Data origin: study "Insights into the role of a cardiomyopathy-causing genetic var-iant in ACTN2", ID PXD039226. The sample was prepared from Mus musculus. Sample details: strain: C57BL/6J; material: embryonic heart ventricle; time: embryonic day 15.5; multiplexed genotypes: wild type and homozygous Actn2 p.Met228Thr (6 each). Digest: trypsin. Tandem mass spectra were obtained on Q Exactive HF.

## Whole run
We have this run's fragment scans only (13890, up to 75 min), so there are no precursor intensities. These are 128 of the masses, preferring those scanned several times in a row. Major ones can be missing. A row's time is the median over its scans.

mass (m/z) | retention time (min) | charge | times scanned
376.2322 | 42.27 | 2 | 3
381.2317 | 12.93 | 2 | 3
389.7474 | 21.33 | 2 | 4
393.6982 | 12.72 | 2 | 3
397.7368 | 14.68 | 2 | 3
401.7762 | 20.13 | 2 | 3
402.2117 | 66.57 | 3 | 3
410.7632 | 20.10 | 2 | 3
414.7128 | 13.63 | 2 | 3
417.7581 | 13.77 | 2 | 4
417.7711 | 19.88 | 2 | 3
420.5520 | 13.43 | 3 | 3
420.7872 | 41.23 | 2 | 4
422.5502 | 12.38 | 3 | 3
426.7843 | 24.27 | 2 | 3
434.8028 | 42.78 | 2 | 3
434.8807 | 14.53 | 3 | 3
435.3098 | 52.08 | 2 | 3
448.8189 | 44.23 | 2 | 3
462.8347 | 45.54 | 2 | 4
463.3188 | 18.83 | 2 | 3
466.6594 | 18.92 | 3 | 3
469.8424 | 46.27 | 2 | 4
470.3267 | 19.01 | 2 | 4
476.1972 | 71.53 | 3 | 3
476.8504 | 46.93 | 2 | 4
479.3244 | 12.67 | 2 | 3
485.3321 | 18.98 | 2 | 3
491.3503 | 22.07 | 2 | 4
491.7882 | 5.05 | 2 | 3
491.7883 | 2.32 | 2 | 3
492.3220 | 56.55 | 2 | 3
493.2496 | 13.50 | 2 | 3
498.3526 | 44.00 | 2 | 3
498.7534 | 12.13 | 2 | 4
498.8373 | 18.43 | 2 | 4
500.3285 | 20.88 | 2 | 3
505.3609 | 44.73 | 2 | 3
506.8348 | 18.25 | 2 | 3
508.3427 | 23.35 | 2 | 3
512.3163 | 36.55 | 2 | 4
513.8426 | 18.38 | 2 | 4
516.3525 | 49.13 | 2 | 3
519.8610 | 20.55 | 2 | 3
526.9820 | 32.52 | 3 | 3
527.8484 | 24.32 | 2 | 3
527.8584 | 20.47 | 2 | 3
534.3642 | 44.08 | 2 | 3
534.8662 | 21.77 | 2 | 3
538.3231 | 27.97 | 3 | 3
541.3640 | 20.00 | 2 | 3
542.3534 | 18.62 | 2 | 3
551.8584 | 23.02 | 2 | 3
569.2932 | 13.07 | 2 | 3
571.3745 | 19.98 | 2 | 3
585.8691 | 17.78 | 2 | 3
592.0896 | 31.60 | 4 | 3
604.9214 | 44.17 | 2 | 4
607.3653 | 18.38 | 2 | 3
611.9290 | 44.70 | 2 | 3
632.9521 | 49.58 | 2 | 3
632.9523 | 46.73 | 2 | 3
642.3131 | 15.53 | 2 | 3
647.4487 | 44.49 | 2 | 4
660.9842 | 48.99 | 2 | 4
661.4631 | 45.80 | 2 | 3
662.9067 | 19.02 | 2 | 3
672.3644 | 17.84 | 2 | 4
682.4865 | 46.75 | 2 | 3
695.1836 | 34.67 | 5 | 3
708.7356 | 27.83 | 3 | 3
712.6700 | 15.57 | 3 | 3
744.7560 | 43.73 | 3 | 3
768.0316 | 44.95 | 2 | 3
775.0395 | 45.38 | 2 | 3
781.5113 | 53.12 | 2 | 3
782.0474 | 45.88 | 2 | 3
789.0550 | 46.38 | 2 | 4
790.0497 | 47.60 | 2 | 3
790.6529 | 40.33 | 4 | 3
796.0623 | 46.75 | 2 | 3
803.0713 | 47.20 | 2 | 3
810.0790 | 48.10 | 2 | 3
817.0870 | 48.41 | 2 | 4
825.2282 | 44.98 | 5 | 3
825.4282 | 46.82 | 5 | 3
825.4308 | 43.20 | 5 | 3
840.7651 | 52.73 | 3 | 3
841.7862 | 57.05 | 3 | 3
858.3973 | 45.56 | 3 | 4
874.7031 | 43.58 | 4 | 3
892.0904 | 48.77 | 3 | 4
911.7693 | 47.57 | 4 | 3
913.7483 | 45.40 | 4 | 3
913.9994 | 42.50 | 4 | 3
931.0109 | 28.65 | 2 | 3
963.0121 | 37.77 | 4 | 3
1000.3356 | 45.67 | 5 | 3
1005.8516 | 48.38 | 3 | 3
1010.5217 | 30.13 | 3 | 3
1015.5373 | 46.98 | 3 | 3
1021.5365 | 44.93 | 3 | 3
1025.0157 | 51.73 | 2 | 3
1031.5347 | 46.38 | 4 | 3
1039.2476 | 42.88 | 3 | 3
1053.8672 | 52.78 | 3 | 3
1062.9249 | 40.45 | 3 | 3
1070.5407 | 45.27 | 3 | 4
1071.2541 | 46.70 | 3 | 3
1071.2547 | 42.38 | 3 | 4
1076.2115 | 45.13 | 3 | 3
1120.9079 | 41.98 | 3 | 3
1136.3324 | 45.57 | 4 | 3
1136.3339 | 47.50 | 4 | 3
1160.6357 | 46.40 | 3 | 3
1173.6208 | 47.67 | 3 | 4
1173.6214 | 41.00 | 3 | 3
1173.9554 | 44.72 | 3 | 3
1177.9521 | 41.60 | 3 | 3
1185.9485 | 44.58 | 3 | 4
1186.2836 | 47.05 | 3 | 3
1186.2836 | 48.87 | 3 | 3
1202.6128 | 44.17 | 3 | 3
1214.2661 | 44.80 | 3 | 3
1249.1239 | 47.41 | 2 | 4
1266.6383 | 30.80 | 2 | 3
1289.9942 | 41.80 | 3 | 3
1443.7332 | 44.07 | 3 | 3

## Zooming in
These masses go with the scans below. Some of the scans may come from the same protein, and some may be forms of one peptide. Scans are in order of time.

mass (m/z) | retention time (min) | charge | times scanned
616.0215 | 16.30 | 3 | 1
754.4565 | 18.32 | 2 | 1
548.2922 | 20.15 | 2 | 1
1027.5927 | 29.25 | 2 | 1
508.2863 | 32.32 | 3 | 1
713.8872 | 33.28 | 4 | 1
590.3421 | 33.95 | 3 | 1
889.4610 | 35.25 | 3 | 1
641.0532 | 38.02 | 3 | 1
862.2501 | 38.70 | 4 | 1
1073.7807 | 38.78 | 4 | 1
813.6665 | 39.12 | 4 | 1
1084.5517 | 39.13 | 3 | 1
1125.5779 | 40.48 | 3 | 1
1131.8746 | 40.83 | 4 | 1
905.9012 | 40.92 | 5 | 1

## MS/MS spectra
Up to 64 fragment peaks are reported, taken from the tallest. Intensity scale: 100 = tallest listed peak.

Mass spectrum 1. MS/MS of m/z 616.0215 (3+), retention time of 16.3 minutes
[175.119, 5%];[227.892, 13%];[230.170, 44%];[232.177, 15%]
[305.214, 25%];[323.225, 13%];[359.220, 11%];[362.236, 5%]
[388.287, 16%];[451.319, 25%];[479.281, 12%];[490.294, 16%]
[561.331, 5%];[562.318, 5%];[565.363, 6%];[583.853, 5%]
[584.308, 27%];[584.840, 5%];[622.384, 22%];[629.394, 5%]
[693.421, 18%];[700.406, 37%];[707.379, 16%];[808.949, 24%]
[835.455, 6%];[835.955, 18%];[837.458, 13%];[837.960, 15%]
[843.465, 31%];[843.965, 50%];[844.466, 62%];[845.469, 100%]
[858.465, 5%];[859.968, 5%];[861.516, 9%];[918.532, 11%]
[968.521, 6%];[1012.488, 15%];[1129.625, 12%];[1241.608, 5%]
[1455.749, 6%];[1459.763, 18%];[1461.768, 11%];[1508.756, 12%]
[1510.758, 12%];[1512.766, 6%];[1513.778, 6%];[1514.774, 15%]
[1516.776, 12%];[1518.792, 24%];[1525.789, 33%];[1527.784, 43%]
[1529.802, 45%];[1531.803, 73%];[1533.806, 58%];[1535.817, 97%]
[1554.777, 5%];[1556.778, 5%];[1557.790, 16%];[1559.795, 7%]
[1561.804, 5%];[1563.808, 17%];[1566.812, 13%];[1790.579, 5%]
Peptide: [TMTpro]-GGAARPNGPAAGNK[TMTpro], probability 90%
Interpreted peaks: 451.32 is y1 | 565.36 is y2 | 622.38 is y3 | 693.42 is y4 | 861.52 is y6 | 918.53 is y7 | 1129.63 is y9 | 362.24 is b1 | 490.29 is b3 | 561.33 is b4 | 359.22 is b5++ | 700.41 is b5-NH3 | 968.52 is b8-NH3 | 305.21 is tag ion

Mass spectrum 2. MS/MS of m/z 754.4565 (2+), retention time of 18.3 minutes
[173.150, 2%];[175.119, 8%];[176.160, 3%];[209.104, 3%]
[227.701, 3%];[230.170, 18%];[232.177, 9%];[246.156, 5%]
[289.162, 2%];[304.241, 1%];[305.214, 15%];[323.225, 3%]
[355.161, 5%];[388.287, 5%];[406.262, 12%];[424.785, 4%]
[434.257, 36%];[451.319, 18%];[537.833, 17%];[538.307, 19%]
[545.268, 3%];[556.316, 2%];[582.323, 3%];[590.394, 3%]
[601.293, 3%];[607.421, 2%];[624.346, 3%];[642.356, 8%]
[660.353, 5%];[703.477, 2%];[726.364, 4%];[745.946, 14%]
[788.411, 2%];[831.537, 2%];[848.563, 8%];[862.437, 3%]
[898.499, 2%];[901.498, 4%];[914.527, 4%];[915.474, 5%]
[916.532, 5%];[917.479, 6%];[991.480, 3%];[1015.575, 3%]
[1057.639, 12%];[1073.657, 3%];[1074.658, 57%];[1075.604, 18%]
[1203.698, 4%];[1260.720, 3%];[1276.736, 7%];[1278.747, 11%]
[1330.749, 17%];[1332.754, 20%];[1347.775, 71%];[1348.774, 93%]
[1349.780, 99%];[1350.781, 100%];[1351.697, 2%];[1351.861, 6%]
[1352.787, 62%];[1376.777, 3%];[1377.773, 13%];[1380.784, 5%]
Peptide: [TMTpro]-EPEQLRK[TMTpro], probability 99%
Interpreted peaks: 451.32 is y1 | 607.42 is y2 | 848.56 is y4 | 424.79 is y4++ | 1074.66 is y6 | 537.83 is y6++ | 434.26 is b1 | 660.35 is b3 | 788.41 is b4 | 901.50 is b5 | 590.39 is y2-NH3 | 703.48 is y3-NH3 | 831.54 is y4-NH3 | 1057.64 is y6-NH3 | 406.26 is a1 | 745.95 is precursor-NH3++ | 355.16 is internal PEQ | 624.35 is internal PEQLR | 305.21 is tag ion

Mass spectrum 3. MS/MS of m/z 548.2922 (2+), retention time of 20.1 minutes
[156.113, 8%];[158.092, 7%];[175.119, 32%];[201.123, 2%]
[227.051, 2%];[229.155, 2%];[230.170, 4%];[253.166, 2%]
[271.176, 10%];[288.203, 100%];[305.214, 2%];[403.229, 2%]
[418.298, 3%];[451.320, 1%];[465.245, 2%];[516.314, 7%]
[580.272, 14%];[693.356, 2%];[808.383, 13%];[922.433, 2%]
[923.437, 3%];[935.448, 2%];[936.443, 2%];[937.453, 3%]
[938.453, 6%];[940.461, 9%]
Peptide: [TMTpro]-DAMADIR, probability 85%; or other, probability 15%
Interpreted peaks: 175.12 is y1 | 288.20 is y2 | 403.23 is y3 | 693.36 is b4 | 808.38 is b5 | 158.09 is y1-NH3 | 271.18 is y2-NH3 | 305.21 is tag ion

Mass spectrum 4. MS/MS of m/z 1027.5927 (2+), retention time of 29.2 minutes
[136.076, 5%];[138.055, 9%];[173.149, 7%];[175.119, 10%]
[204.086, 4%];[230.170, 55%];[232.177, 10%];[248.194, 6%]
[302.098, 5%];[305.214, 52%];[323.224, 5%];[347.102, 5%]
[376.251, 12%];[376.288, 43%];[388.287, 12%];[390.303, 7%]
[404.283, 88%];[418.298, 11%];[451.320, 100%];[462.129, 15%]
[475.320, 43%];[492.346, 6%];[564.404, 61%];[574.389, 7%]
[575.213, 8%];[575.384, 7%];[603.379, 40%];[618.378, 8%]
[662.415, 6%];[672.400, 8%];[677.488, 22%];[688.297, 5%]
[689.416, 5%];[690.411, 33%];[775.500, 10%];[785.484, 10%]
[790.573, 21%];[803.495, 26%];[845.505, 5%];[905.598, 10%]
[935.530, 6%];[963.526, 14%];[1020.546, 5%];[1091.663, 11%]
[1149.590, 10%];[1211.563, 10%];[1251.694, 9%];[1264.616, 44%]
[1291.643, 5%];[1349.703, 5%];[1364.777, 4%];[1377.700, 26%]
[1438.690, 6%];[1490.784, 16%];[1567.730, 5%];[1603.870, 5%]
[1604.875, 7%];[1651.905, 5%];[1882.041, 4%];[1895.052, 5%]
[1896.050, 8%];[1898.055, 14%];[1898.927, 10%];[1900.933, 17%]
Peptide: [TMTpro]-VAQSLC[Carbamidomethyl]GEDLIIK[TMTpro], probability 99%
Interpreted peaks: 451.32 is y1 | 564.40 is y2 | 677.49 is y3 | 790.57 is y4 | 905.60 is y5 | 1091.66 is y7 | 1251.69 is y8 | 1364.78 is y9 | 404.28 is b1 | 475.32 is b2 | 603.38 is b3 | 690.41 is b4 | 803.50 is b5 | 963.53 is b6 | 1020.55 is b7 | 1149.59 is b8 | 1264.62 is b9 | 1377.70 is b10 | 1490.78 is b11 | 1603.87 is b12 | 672.40 is b4-H2O | 785.48 is b5-H2O | 376.29 is a1 | 575.38 is a3 | 662.42 is a4 | 775.50 is a5 | 935.53 is a6 | 1349.70 is a10 | 302.10 is internal GED | 347.10 is internal C[Carbamidomethyl]GE | 462.13 is internal C[Carbamidomethyl]GED | 305.21 is tag ion | 1604.88 is b12 isotope

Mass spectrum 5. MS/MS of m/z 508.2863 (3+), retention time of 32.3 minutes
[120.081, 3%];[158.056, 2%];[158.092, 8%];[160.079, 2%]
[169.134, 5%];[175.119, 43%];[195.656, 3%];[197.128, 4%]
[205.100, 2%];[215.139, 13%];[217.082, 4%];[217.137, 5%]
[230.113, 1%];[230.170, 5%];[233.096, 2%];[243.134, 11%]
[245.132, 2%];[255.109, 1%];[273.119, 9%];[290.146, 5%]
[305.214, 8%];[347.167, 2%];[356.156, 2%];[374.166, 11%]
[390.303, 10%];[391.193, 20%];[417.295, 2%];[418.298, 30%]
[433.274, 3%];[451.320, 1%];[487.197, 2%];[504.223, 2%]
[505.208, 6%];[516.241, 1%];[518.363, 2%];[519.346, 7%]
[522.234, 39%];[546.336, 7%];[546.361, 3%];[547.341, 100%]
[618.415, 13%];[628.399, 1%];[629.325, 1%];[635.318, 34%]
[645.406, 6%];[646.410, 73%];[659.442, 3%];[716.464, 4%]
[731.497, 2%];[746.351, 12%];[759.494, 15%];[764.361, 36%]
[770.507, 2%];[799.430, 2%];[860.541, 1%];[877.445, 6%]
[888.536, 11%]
Peptide: [TMTpro]-IEVIEIMTDR, probability 99%
Interpreted peaks: 175.12 is y1 | 290.15 is y2 | 391.19 is y3 | 522.23 is y4 | 635.32 is y5 | 764.36 is y6 | 877.45 is y7 | 418.30 is b1 | 547.34 is b2 | 646.41 is b3 | 759.49 is b4 | 888.54 is b5 | 158.09 is y1-NH3 | 273.12 is y2-NH3 | 374.17 is y3-NH3 | 504.22 is y4-H2O | 505.21 is y4-NH3 | 746.35 is y6-H2O | 628.40 is b3-H2O | 390.30 is a1 | 519.35 is a2 | 618.42 is a3 | 731.50 is a4 | 860.54 is a5 | 205.10 is internal MT-CO | 215.14 is internal IE-CO | 217.08 is internal TD | 217.14 is internal IM-CO | 233.10 is internal MT | 243.13 is internal IE | 245.13 is internal IM | 305.21 is tag ion

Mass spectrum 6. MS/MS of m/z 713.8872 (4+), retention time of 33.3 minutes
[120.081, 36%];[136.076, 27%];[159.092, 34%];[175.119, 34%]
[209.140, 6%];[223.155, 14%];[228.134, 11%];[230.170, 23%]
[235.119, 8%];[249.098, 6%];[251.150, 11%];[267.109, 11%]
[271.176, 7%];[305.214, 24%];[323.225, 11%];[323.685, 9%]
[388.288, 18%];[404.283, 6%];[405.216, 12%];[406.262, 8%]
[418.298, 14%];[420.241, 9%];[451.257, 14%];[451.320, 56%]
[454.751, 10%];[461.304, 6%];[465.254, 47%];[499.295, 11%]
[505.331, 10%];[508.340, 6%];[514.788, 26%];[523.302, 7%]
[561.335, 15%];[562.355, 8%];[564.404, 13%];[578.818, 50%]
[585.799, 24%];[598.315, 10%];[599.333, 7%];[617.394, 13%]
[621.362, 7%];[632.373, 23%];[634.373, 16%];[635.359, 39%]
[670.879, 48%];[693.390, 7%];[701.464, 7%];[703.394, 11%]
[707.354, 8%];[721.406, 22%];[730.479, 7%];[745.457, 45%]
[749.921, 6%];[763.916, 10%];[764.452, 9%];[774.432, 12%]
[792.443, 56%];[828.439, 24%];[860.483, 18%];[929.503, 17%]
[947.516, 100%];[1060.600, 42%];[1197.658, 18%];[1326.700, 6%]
Peptide: [TMTpro]-TVESAHVQLAWEHISDLASSVLR, probability 99%
Interpreted peaks: 175.12 is y1 | 561.34 is y5 | 632.37 is y6 | 745.46 is y7 | 860.48 is y8 | 947.52 is y9 | 1060.60 is y10 | 1197.66 is y11 | 599.33 is y11++ | 1326.70 is y12 | 406.26 is b1 | 505.33 is b2 | 634.37 is b3 | 721.41 is b4 | 792.44 is b5 | 929.50 is b6 | 465.25 is b6++ | 514.79 is b7++ | 578.82 is b8++ | 635.36 is b9++ | 670.88 is b10++ | 763.92 is b11++ | 828.44 is b12++ | 598.32 is b13+++ | 271.18 is y2-NH3 | 703.39 is b4-H2O | 774.43 is b5-H2O | 764.45 is a5 | 223.16 is internal HI-CO | 228.13 is internal VQ | 249.10 is internal EH-H2O | 251.15 is internal HI | 267.11 is internal EH | 159.09 is immonium W | 305.21 is tag ion

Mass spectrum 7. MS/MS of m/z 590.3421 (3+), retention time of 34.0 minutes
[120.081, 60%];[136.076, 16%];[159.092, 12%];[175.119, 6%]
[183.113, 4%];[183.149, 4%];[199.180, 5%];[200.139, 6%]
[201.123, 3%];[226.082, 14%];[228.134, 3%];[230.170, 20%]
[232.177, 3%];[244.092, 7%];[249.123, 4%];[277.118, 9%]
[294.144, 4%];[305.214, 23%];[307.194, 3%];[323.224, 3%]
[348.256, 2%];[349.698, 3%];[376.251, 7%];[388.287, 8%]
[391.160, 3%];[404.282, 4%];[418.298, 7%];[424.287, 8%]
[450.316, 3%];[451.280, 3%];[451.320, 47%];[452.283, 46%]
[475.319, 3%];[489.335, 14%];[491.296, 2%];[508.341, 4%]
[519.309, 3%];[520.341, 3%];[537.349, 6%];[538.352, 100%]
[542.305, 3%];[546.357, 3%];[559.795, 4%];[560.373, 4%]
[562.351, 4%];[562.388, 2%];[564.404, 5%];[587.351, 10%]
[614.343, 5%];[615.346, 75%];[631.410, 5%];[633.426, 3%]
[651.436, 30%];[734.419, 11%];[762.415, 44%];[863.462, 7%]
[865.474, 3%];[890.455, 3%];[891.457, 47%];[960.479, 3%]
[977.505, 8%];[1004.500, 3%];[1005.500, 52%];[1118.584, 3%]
Peptide: [TMTpro]-FYFENLLSK[TMTpro], probability 99%
Interpreted peaks: 451.32 is y1 | 538.35 is y2 | 651.44 is y3 | 452.28 is b1 | 615.35 is b2 | 762.42 is b3 | 891.46 is b4 | 1005.50 is b5 | 1118.58 is b6 | 520.34 is y2-H2O | 633.43 is y3-H2O | 424.29 is a1 | 587.35 is a2 | 734.42 is a3 | 863.46 is a4 | 977.51 is a5 | 183.11 is internal LS-H2O | 200.14 is internal NL-CO | 201.12 is internal LS | 226.08 is internal EN-H2O | 228.13 is internal NL | 244.09 is internal EN | 249.12 is internal FE-CO | 277.12 is internal FE | 391.16 is internal FEN | 120.08 is immonium F | 136.08 is immonium Y | 305.21 is tag ion

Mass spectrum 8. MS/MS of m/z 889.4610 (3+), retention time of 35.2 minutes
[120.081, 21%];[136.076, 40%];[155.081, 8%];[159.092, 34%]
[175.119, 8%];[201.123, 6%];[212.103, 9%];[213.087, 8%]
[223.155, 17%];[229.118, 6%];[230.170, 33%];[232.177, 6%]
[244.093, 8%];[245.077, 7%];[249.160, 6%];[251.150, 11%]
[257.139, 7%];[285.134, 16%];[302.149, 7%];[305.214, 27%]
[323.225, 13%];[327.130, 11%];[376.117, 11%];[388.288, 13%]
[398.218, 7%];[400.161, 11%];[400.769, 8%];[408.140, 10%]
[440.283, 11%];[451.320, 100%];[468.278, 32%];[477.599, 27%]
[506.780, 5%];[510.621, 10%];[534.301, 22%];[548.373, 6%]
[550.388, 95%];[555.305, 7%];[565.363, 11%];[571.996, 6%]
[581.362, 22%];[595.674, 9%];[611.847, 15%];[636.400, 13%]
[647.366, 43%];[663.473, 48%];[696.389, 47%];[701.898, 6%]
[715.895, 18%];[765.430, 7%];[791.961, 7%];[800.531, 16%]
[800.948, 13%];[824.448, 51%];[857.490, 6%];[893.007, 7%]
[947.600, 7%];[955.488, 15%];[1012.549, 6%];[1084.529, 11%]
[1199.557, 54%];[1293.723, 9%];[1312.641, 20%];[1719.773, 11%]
Peptide: [TMTpro]-YLDQMEDLYEDFHIVK[TMTpro], probability 99%
Interpreted peaks: 451.32 is y1 | 550.39 is y2 | 663.47 is y3 | 800.53 is y4 | 400.77 is y4++ | 947.60 is y5 | 468.28 is b1 | 581.36 is b2 | 696.39 is b3 | 824.45 is b4 | 955.49 is b5 | 1084.53 is b6 | 1199.56 is b7 | 1312.64 is b8 | 1719.77 is b11 | 440.28 is a1 | 201.12 is internal LD-CO | 223.16 is internal HI-CO | 229.12 is internal LD | 244.09 is internal DQ | 245.08 is internal ED | 251.15 is internal HI | 257.14 is internal FH-CO | 285.13 is internal FH | 376.12 is internal MED | 398.22 is internal FHI | 400.16 is internal DFH | 408.14 is internal YED | 120.08 is immonium F | 136.08 is immonium Y | 305.21 is tag ion

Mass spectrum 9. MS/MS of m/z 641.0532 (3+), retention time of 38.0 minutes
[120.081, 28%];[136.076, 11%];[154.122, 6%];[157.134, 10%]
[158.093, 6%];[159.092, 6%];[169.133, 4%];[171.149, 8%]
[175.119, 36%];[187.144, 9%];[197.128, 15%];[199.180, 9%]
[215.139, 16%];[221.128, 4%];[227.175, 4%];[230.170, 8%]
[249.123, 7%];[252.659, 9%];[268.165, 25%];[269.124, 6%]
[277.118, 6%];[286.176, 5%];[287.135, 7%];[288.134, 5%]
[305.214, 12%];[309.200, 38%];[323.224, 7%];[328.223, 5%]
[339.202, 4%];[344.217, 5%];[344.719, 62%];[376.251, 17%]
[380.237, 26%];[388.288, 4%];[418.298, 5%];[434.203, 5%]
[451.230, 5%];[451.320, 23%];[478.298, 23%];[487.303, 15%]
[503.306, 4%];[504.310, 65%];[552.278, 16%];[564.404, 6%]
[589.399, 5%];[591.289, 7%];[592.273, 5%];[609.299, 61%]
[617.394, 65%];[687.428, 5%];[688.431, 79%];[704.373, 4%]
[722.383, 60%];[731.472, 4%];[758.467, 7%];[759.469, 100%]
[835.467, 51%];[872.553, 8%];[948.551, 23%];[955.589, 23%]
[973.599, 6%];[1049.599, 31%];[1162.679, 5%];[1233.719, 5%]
Peptide: [TMTpro]-AQLAAITLIIGTFER, probability 99%
Interpreted peaks: 175.12 is y1 | 451.23 is y3 | 552.28 is y4 | 609.30 is y5 | 722.38 is y6 | 835.47 is y7 | 948.55 is y8 | 1049.60 is y9 | 1162.68 is y10 | 1233.72 is y11 | 376.25 is b1 | 504.31 is b2 | 617.39 is b3 | 688.43 is b4 | 759.47 is b5 | 872.55 is b6 | 973.60 is b7 | 158.09 is y1-NH3 | 287.14 is y2-NH3 | 434.20 is y3-NH3 | 591.29 is y5-H2O | 592.27 is y5-NH3 | 704.37 is y6-H2O | 955.59 is b7-H2O | 589.40 is a3 | 731.47 is a5 | 187.14 is internal IT-CO | 197.13 is internal IT-H2O | 199.18 is internal LI-CO | 215.14 is internal IT | 221.13 is internal TF-CO | 227.18 is internal LI | 249.12 is internal TF | 268.17 is internal AIT-H2O | 277.12 is internal FE | 286.18 is internal AIT | 328.22 is internal ITL | 120.08 is immonium F | 305.21 is tag ion

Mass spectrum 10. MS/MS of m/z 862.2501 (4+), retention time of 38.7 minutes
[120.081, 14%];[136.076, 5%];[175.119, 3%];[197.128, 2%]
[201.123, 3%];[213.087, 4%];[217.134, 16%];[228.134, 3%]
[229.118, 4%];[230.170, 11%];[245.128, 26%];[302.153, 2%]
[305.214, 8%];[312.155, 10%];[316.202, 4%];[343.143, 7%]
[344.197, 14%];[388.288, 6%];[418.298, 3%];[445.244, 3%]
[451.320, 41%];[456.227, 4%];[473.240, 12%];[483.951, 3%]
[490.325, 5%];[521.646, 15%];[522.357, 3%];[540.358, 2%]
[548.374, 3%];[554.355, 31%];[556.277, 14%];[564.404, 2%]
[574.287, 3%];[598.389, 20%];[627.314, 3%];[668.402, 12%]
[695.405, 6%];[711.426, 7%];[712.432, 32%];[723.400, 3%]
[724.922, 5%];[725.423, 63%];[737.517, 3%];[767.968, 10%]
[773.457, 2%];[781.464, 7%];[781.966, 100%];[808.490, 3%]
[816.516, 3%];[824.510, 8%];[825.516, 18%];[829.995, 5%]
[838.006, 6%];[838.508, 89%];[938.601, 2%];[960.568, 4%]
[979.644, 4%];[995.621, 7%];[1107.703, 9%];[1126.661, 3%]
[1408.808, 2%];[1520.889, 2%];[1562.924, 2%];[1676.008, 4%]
Peptide: [TMTpro]-K[TMTpro]LEQPMNLIPFVETAMGLLNFK[TMTpro], probability 99%
Interpreted peaks: 451.32 is y1 | 598.39 is y2 | 712.43 is y3 | 825.52 is y4 | 938.60 is y5 | 995.62 is y6 | 1126.66 is y7 | 737.52 is b1 | 979.64 is b3 | 490.33 is b3++ | 1107.70 is b4 | 554.36 is b4++ | 668.40 is b6++ | 725.42 is b7++ | 1562.92 is b8 | 781.97 is b8++ | 1676.01 is b9 | 838.51 is b9++ | 960.57 is b11++ | 695.41 is y3-NH3 | 808.49 is y4-NH3 | 773.46 is b8-NH3++ | 830.00 is b9-NH3++ | 201.12 is internal VE-CO | 217.13 is internal PF-CO | 228.13 is internal NL | 229.12 is internal VE | 245.13 is internal PF | 302.15 is internal MGL | 343.14 is internal PMN | 344.20 is internal PFV | 456.23 is internal PMNL | 473.24 is internal PFVE | 574.29 is internal PFVET | 120.08 is immonium F | 305.21 is tag ion

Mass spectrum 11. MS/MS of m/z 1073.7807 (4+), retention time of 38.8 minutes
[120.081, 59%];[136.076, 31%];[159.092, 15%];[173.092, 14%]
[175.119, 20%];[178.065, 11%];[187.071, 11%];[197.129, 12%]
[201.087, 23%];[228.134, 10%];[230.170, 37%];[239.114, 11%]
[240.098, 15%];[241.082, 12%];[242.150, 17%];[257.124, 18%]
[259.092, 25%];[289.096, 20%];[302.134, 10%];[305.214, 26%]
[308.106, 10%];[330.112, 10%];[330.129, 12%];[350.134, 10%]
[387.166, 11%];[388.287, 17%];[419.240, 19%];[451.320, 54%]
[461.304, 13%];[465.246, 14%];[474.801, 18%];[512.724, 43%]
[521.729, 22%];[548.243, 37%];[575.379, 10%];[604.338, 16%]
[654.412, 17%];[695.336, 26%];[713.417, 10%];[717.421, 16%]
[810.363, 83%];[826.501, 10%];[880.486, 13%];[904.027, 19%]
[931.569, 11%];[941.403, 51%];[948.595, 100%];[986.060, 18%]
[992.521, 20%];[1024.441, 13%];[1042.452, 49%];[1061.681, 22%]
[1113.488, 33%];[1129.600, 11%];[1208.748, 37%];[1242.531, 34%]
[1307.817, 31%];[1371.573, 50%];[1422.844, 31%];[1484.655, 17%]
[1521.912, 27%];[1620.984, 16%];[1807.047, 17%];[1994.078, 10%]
Peptide: [TMTpro]-C[Carbamidomethyl]TEDMTAEELQQFFC[Carbamidomethyl]QYGEVVDVFIPK[TMTpro]PFR, probability 99%
Interpreted peaks: 175.12 is y1 | 419.24 is y3 | 948.60 is y5 | 474.80 is y5++ | 1061.68 is y6 | 1208.75 is y7 | 1307.82 is y8 | 654.41 is y8++ | 1422.84 is y9 | 1521.91 is y10 | 1620.98 is y11 | 1807.05 is y13 | 904.03 is y13++ | 1129.60 is y16++ | 465.25 is b1 | 695.34 is b3 | 810.36 is b4 | 941.40 is b5 | 1042.45 is b6 | 1113.49 is b7 | 1242.53 is b8 | 1371.57 is b9 | 1484.66 is b10 | 931.57 is y5-NH3 | 1024.44 is b6-H2O | 173.09 is internal TA | 187.07 is internal GE | 201.09 is internal AE | 241.08 is internal EE-H2O | 242.15 is internal LQ | 257.12 is internal QQ | 259.09 is internal EE | 289.10 is internal C[Carbamidomethyl]Q | 302.13 is internal TAE | 308.11 is internal FC[Carbamidomethyl] | 330.13 is internal AEE | 350.13 is internal YGE | 120.08 is immonium F | 136.08 is immonium Y | 305.21 is tag ion

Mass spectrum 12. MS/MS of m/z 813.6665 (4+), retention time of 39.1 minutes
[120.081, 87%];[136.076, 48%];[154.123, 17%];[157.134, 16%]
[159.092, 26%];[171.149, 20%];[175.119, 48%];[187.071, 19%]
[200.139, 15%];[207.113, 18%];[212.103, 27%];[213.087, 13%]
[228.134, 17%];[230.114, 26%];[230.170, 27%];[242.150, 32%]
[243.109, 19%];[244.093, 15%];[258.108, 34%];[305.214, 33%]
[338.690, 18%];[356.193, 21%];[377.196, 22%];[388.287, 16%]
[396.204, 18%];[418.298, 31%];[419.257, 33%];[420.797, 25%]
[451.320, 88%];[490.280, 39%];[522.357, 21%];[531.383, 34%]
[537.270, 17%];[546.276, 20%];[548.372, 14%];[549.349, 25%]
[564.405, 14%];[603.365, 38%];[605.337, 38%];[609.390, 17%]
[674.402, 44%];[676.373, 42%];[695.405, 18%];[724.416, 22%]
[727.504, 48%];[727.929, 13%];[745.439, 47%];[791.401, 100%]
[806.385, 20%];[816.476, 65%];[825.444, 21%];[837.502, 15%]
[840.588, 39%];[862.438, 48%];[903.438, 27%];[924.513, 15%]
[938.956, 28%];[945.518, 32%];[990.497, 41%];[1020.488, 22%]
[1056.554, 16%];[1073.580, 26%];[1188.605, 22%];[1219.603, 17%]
Peptide: [TMTpro]-NWADAQTQIQNIAASFDQEAAAILMAR, probability 99%
Interpreted peaks: 175.12 is y1 | 377.20 is y3 | 490.28 is y4 | 603.37 is y5 | 674.40 is y6 | 745.44 is y7 | 816.48 is y8 | 945.52 is y9 | 1073.58 is y10 | 1188.61 is y11 | 419.26 is b1 | 605.34 is b2 | 676.37 is b3 | 791.40 is b4 | 862.44 is b5 | 990.50 is b6 | 1219.60 is b8 | 1056.55 is y10-NH3 | 187.07 is internal AD | 200.14 is internal NI-CO | 212.10 is internal QT-H2O | 228.13 is internal NI | 230.11 is internal QT | 242.15 is internal QI | 243.11 is internal QN | 244.09 is internal DQ | 258.11 is internal QE | 356.19 is internal IQN | 120.08 is immonium F | 159.09 is immonium W | 305.21 is tag ion

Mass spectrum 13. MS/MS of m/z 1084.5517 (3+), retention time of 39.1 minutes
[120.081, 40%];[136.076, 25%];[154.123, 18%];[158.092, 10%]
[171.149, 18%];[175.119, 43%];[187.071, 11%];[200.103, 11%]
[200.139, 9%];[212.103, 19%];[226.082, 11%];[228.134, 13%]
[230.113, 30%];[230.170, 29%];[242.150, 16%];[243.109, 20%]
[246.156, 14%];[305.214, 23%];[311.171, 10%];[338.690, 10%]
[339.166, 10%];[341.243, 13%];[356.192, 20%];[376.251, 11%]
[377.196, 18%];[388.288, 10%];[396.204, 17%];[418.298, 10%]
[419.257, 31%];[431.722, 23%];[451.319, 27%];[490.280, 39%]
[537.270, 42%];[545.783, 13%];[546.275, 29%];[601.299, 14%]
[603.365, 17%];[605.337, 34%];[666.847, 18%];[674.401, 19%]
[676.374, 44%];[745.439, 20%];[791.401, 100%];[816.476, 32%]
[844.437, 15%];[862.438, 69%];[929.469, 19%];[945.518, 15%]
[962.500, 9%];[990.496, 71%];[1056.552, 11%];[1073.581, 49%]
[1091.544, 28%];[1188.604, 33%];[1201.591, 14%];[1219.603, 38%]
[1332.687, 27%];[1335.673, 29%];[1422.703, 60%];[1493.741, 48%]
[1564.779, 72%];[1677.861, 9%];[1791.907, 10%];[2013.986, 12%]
The same neutral mass as scan 12, at another charge and at about the same time. Recurring here: that scan's y4, y5, y6, y7, y8, y9, y10 and y11.
Peptide: [TMTpro]-NWADAQTQIQNIAASFDQEAAAILMAR, probability 99%
Interpreted peaks: 175.12 is y1 | 246.16 is y2 | 377.20 is y3 | 490.28 is y4 | 603.37 is y5 | 674.40 is y6 | 745.44 is y7 | 816.48 is y8 | 945.52 is y9 | 1073.58 is y10 | 1188.60 is y11 | 1335.67 is y12 | 1422.70 is y13 | 1493.74 is y14 | 1564.78 is y15 | 1677.86 is y16 | 1791.91 is y17 | 419.26 is b1 | 605.34 is b2 | 676.37 is b3 | 791.40 is b4 | 862.44 is b5 | 990.50 is b6 | 1091.54 is b7 | 1219.60 is b8 | 1332.69 is b9 | 158.09 is y1-NH3 | 1056.55 is y10-NH3 | 1201.59 is b8-H2O | 962.50 is a6 | 187.07 is internal AD | 200.10 is internal AQ | 200.14 is internal NI-CO | 212.10 is internal QT-H2O | 228.13 is internal NI | 230.11 is internal QT | 242.15 is internal QI | 243.11 is internal QN | 356.19 is internal IQN | 120.08 is immonium F | 305.21 is tag ion

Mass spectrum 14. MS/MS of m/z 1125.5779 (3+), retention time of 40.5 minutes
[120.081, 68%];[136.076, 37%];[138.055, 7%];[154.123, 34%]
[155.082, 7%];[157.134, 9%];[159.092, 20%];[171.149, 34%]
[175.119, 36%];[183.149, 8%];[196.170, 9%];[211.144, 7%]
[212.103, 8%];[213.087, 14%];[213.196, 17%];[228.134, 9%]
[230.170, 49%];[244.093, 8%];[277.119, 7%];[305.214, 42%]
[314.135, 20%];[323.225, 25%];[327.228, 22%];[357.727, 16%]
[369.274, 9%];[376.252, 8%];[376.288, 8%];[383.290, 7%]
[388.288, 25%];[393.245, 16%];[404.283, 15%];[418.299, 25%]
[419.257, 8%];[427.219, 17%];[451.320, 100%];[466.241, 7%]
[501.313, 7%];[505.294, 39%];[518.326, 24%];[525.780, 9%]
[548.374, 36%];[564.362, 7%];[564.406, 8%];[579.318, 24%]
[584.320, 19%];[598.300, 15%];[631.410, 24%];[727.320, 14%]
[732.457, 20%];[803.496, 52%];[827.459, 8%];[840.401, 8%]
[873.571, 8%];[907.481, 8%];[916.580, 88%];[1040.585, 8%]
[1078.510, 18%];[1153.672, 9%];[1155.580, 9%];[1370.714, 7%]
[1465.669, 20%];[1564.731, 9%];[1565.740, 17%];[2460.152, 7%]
Peptide: [TMTpro]-NVLTAIPSELFSSFVNC[Carbamidomethyl]LTHLTC[Carbamidomethyl]SFGR, probability 99%
Interpreted peaks: 175.12 is y1 | 466.24 is y4 | 727.32 is y6 | 840.40 is y7 | 1078.51 is y9 | 1465.67 is y12 | 1564.73 is y13 | 419.26 is b1 | 518.33 is b2 | 631.41 is b3 | 732.46 is b4 | 803.50 is b5 | 916.58 is b6 | 314.14 is internal PSE | 427.22 is internal IPSE | 120.08 is immonium F | 305.21 is tag ion | 1565.74 is y13 isotope

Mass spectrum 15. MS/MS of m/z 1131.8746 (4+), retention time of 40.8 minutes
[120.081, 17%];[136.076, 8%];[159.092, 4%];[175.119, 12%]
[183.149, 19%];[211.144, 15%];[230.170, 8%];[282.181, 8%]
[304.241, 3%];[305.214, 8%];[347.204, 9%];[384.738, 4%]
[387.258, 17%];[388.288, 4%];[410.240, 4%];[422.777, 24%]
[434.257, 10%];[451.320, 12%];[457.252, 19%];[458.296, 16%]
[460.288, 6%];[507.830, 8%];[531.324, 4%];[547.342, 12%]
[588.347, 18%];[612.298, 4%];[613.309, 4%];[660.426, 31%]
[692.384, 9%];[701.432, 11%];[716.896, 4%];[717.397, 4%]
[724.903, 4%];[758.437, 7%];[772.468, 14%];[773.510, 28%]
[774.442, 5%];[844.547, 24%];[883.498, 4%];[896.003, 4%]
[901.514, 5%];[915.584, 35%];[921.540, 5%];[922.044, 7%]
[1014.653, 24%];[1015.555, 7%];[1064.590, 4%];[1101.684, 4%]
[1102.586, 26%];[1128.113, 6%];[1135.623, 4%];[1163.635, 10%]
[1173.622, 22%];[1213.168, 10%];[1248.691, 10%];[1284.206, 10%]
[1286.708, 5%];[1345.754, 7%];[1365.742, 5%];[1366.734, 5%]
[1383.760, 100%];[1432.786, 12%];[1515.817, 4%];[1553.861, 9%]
Peptide: unknown

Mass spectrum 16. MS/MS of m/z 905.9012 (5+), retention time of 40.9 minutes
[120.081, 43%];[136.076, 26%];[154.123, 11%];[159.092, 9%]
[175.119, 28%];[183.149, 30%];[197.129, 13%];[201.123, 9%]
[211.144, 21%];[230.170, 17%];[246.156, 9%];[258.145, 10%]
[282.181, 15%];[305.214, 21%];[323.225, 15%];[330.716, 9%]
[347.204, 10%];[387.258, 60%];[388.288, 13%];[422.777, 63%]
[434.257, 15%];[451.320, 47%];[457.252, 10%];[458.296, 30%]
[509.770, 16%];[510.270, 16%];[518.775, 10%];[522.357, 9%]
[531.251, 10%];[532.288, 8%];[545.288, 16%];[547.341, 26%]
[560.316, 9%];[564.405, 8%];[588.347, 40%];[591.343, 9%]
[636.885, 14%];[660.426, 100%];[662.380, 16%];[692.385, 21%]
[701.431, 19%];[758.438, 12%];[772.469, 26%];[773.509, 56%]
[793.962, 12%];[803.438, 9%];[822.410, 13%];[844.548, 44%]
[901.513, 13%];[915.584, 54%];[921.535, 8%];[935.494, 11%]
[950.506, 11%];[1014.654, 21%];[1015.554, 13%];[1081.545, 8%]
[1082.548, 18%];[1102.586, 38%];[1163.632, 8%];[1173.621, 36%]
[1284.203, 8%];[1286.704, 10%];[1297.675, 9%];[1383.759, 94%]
Peptide: no peptide assigned

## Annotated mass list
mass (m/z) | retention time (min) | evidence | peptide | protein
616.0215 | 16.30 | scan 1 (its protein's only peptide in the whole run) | [TMTpro]-GGAARPNGPAAGNK[TMTpro] | Rab5c (rests on one peptide)
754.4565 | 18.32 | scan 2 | [TMTpro]-EPEQLRK[TMTpro] | Hnrnpa1 (or a close relative)
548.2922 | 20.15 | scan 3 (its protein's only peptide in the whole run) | [TMTpro]-DAMADIR | Ccdc158 (rests on one peptide)
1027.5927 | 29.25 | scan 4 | [TMTpro]-VAQSLC[Carbamidomethyl]GEDLIIK[TMTpro] | Tardbp
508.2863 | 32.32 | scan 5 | [TMTpro]-IEVIEIMTDR | Hnrnpa1
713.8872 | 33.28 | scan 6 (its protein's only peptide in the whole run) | [TMTpro]-TVESAHVQLAWEHISDLASSVLR | Ddc (rests on one peptide)
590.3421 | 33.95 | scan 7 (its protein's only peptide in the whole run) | [TMTpro]-FYFENLLSK[TMTpro] | Camk2g (rests on one peptide)
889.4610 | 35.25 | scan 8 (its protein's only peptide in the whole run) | [TMTpro]-YLDQMEDLYEDFHIVK[TMTpro] | Get3 (rests on one peptide)
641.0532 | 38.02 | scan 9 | [TMTpro]-AQLAAITLIIGTFER | Vps35
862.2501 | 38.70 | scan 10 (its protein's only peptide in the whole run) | [TMTpro]-K[TMTpro]LEQPMNLIPFVETAMGLLNFK[TMTpro] | Clybl (rests on one peptide)
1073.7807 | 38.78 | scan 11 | [TMTpro]-C[Carbamidomethyl]TEDMTAEELQQFFC[Carbamidomethyl]QYGEVVDVFIPK[TMTpro]PFR | Tardbp
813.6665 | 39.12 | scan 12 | [TMTpro]-NWADAQTQIQNIAASFDQEAAAILMAR | Sec23a
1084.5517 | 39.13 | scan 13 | [TMTpro]-NWADAQTQIQNIAASFDQEAAAILMAR | Sec23a
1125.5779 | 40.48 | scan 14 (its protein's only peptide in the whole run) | [TMTpro]-NVLTAIPSELFSSFVNC[Carbamidomethyl]LTHLTC[Carbamidomethyl]SFGR | Xpo4 (rests on one peptide)
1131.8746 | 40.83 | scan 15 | not assigned | -
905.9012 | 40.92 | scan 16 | not assigned | -

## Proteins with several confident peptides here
- Scans 2 and 5: 2 peptides of Heterogeneous nuclear ribonucleoprotein A1 (Hnrnpa1, P49312). These scans cover residues 9-15 and 131-140 of its 320 residues. 1 of the peptides could also come from a close relative.
- Scans 4 and 11: 2 peptides of TAR DNA-binding protein 43 (Tardbp, Q921F2). These scans cover residues 198-227 and 239-251 of its 414 residues.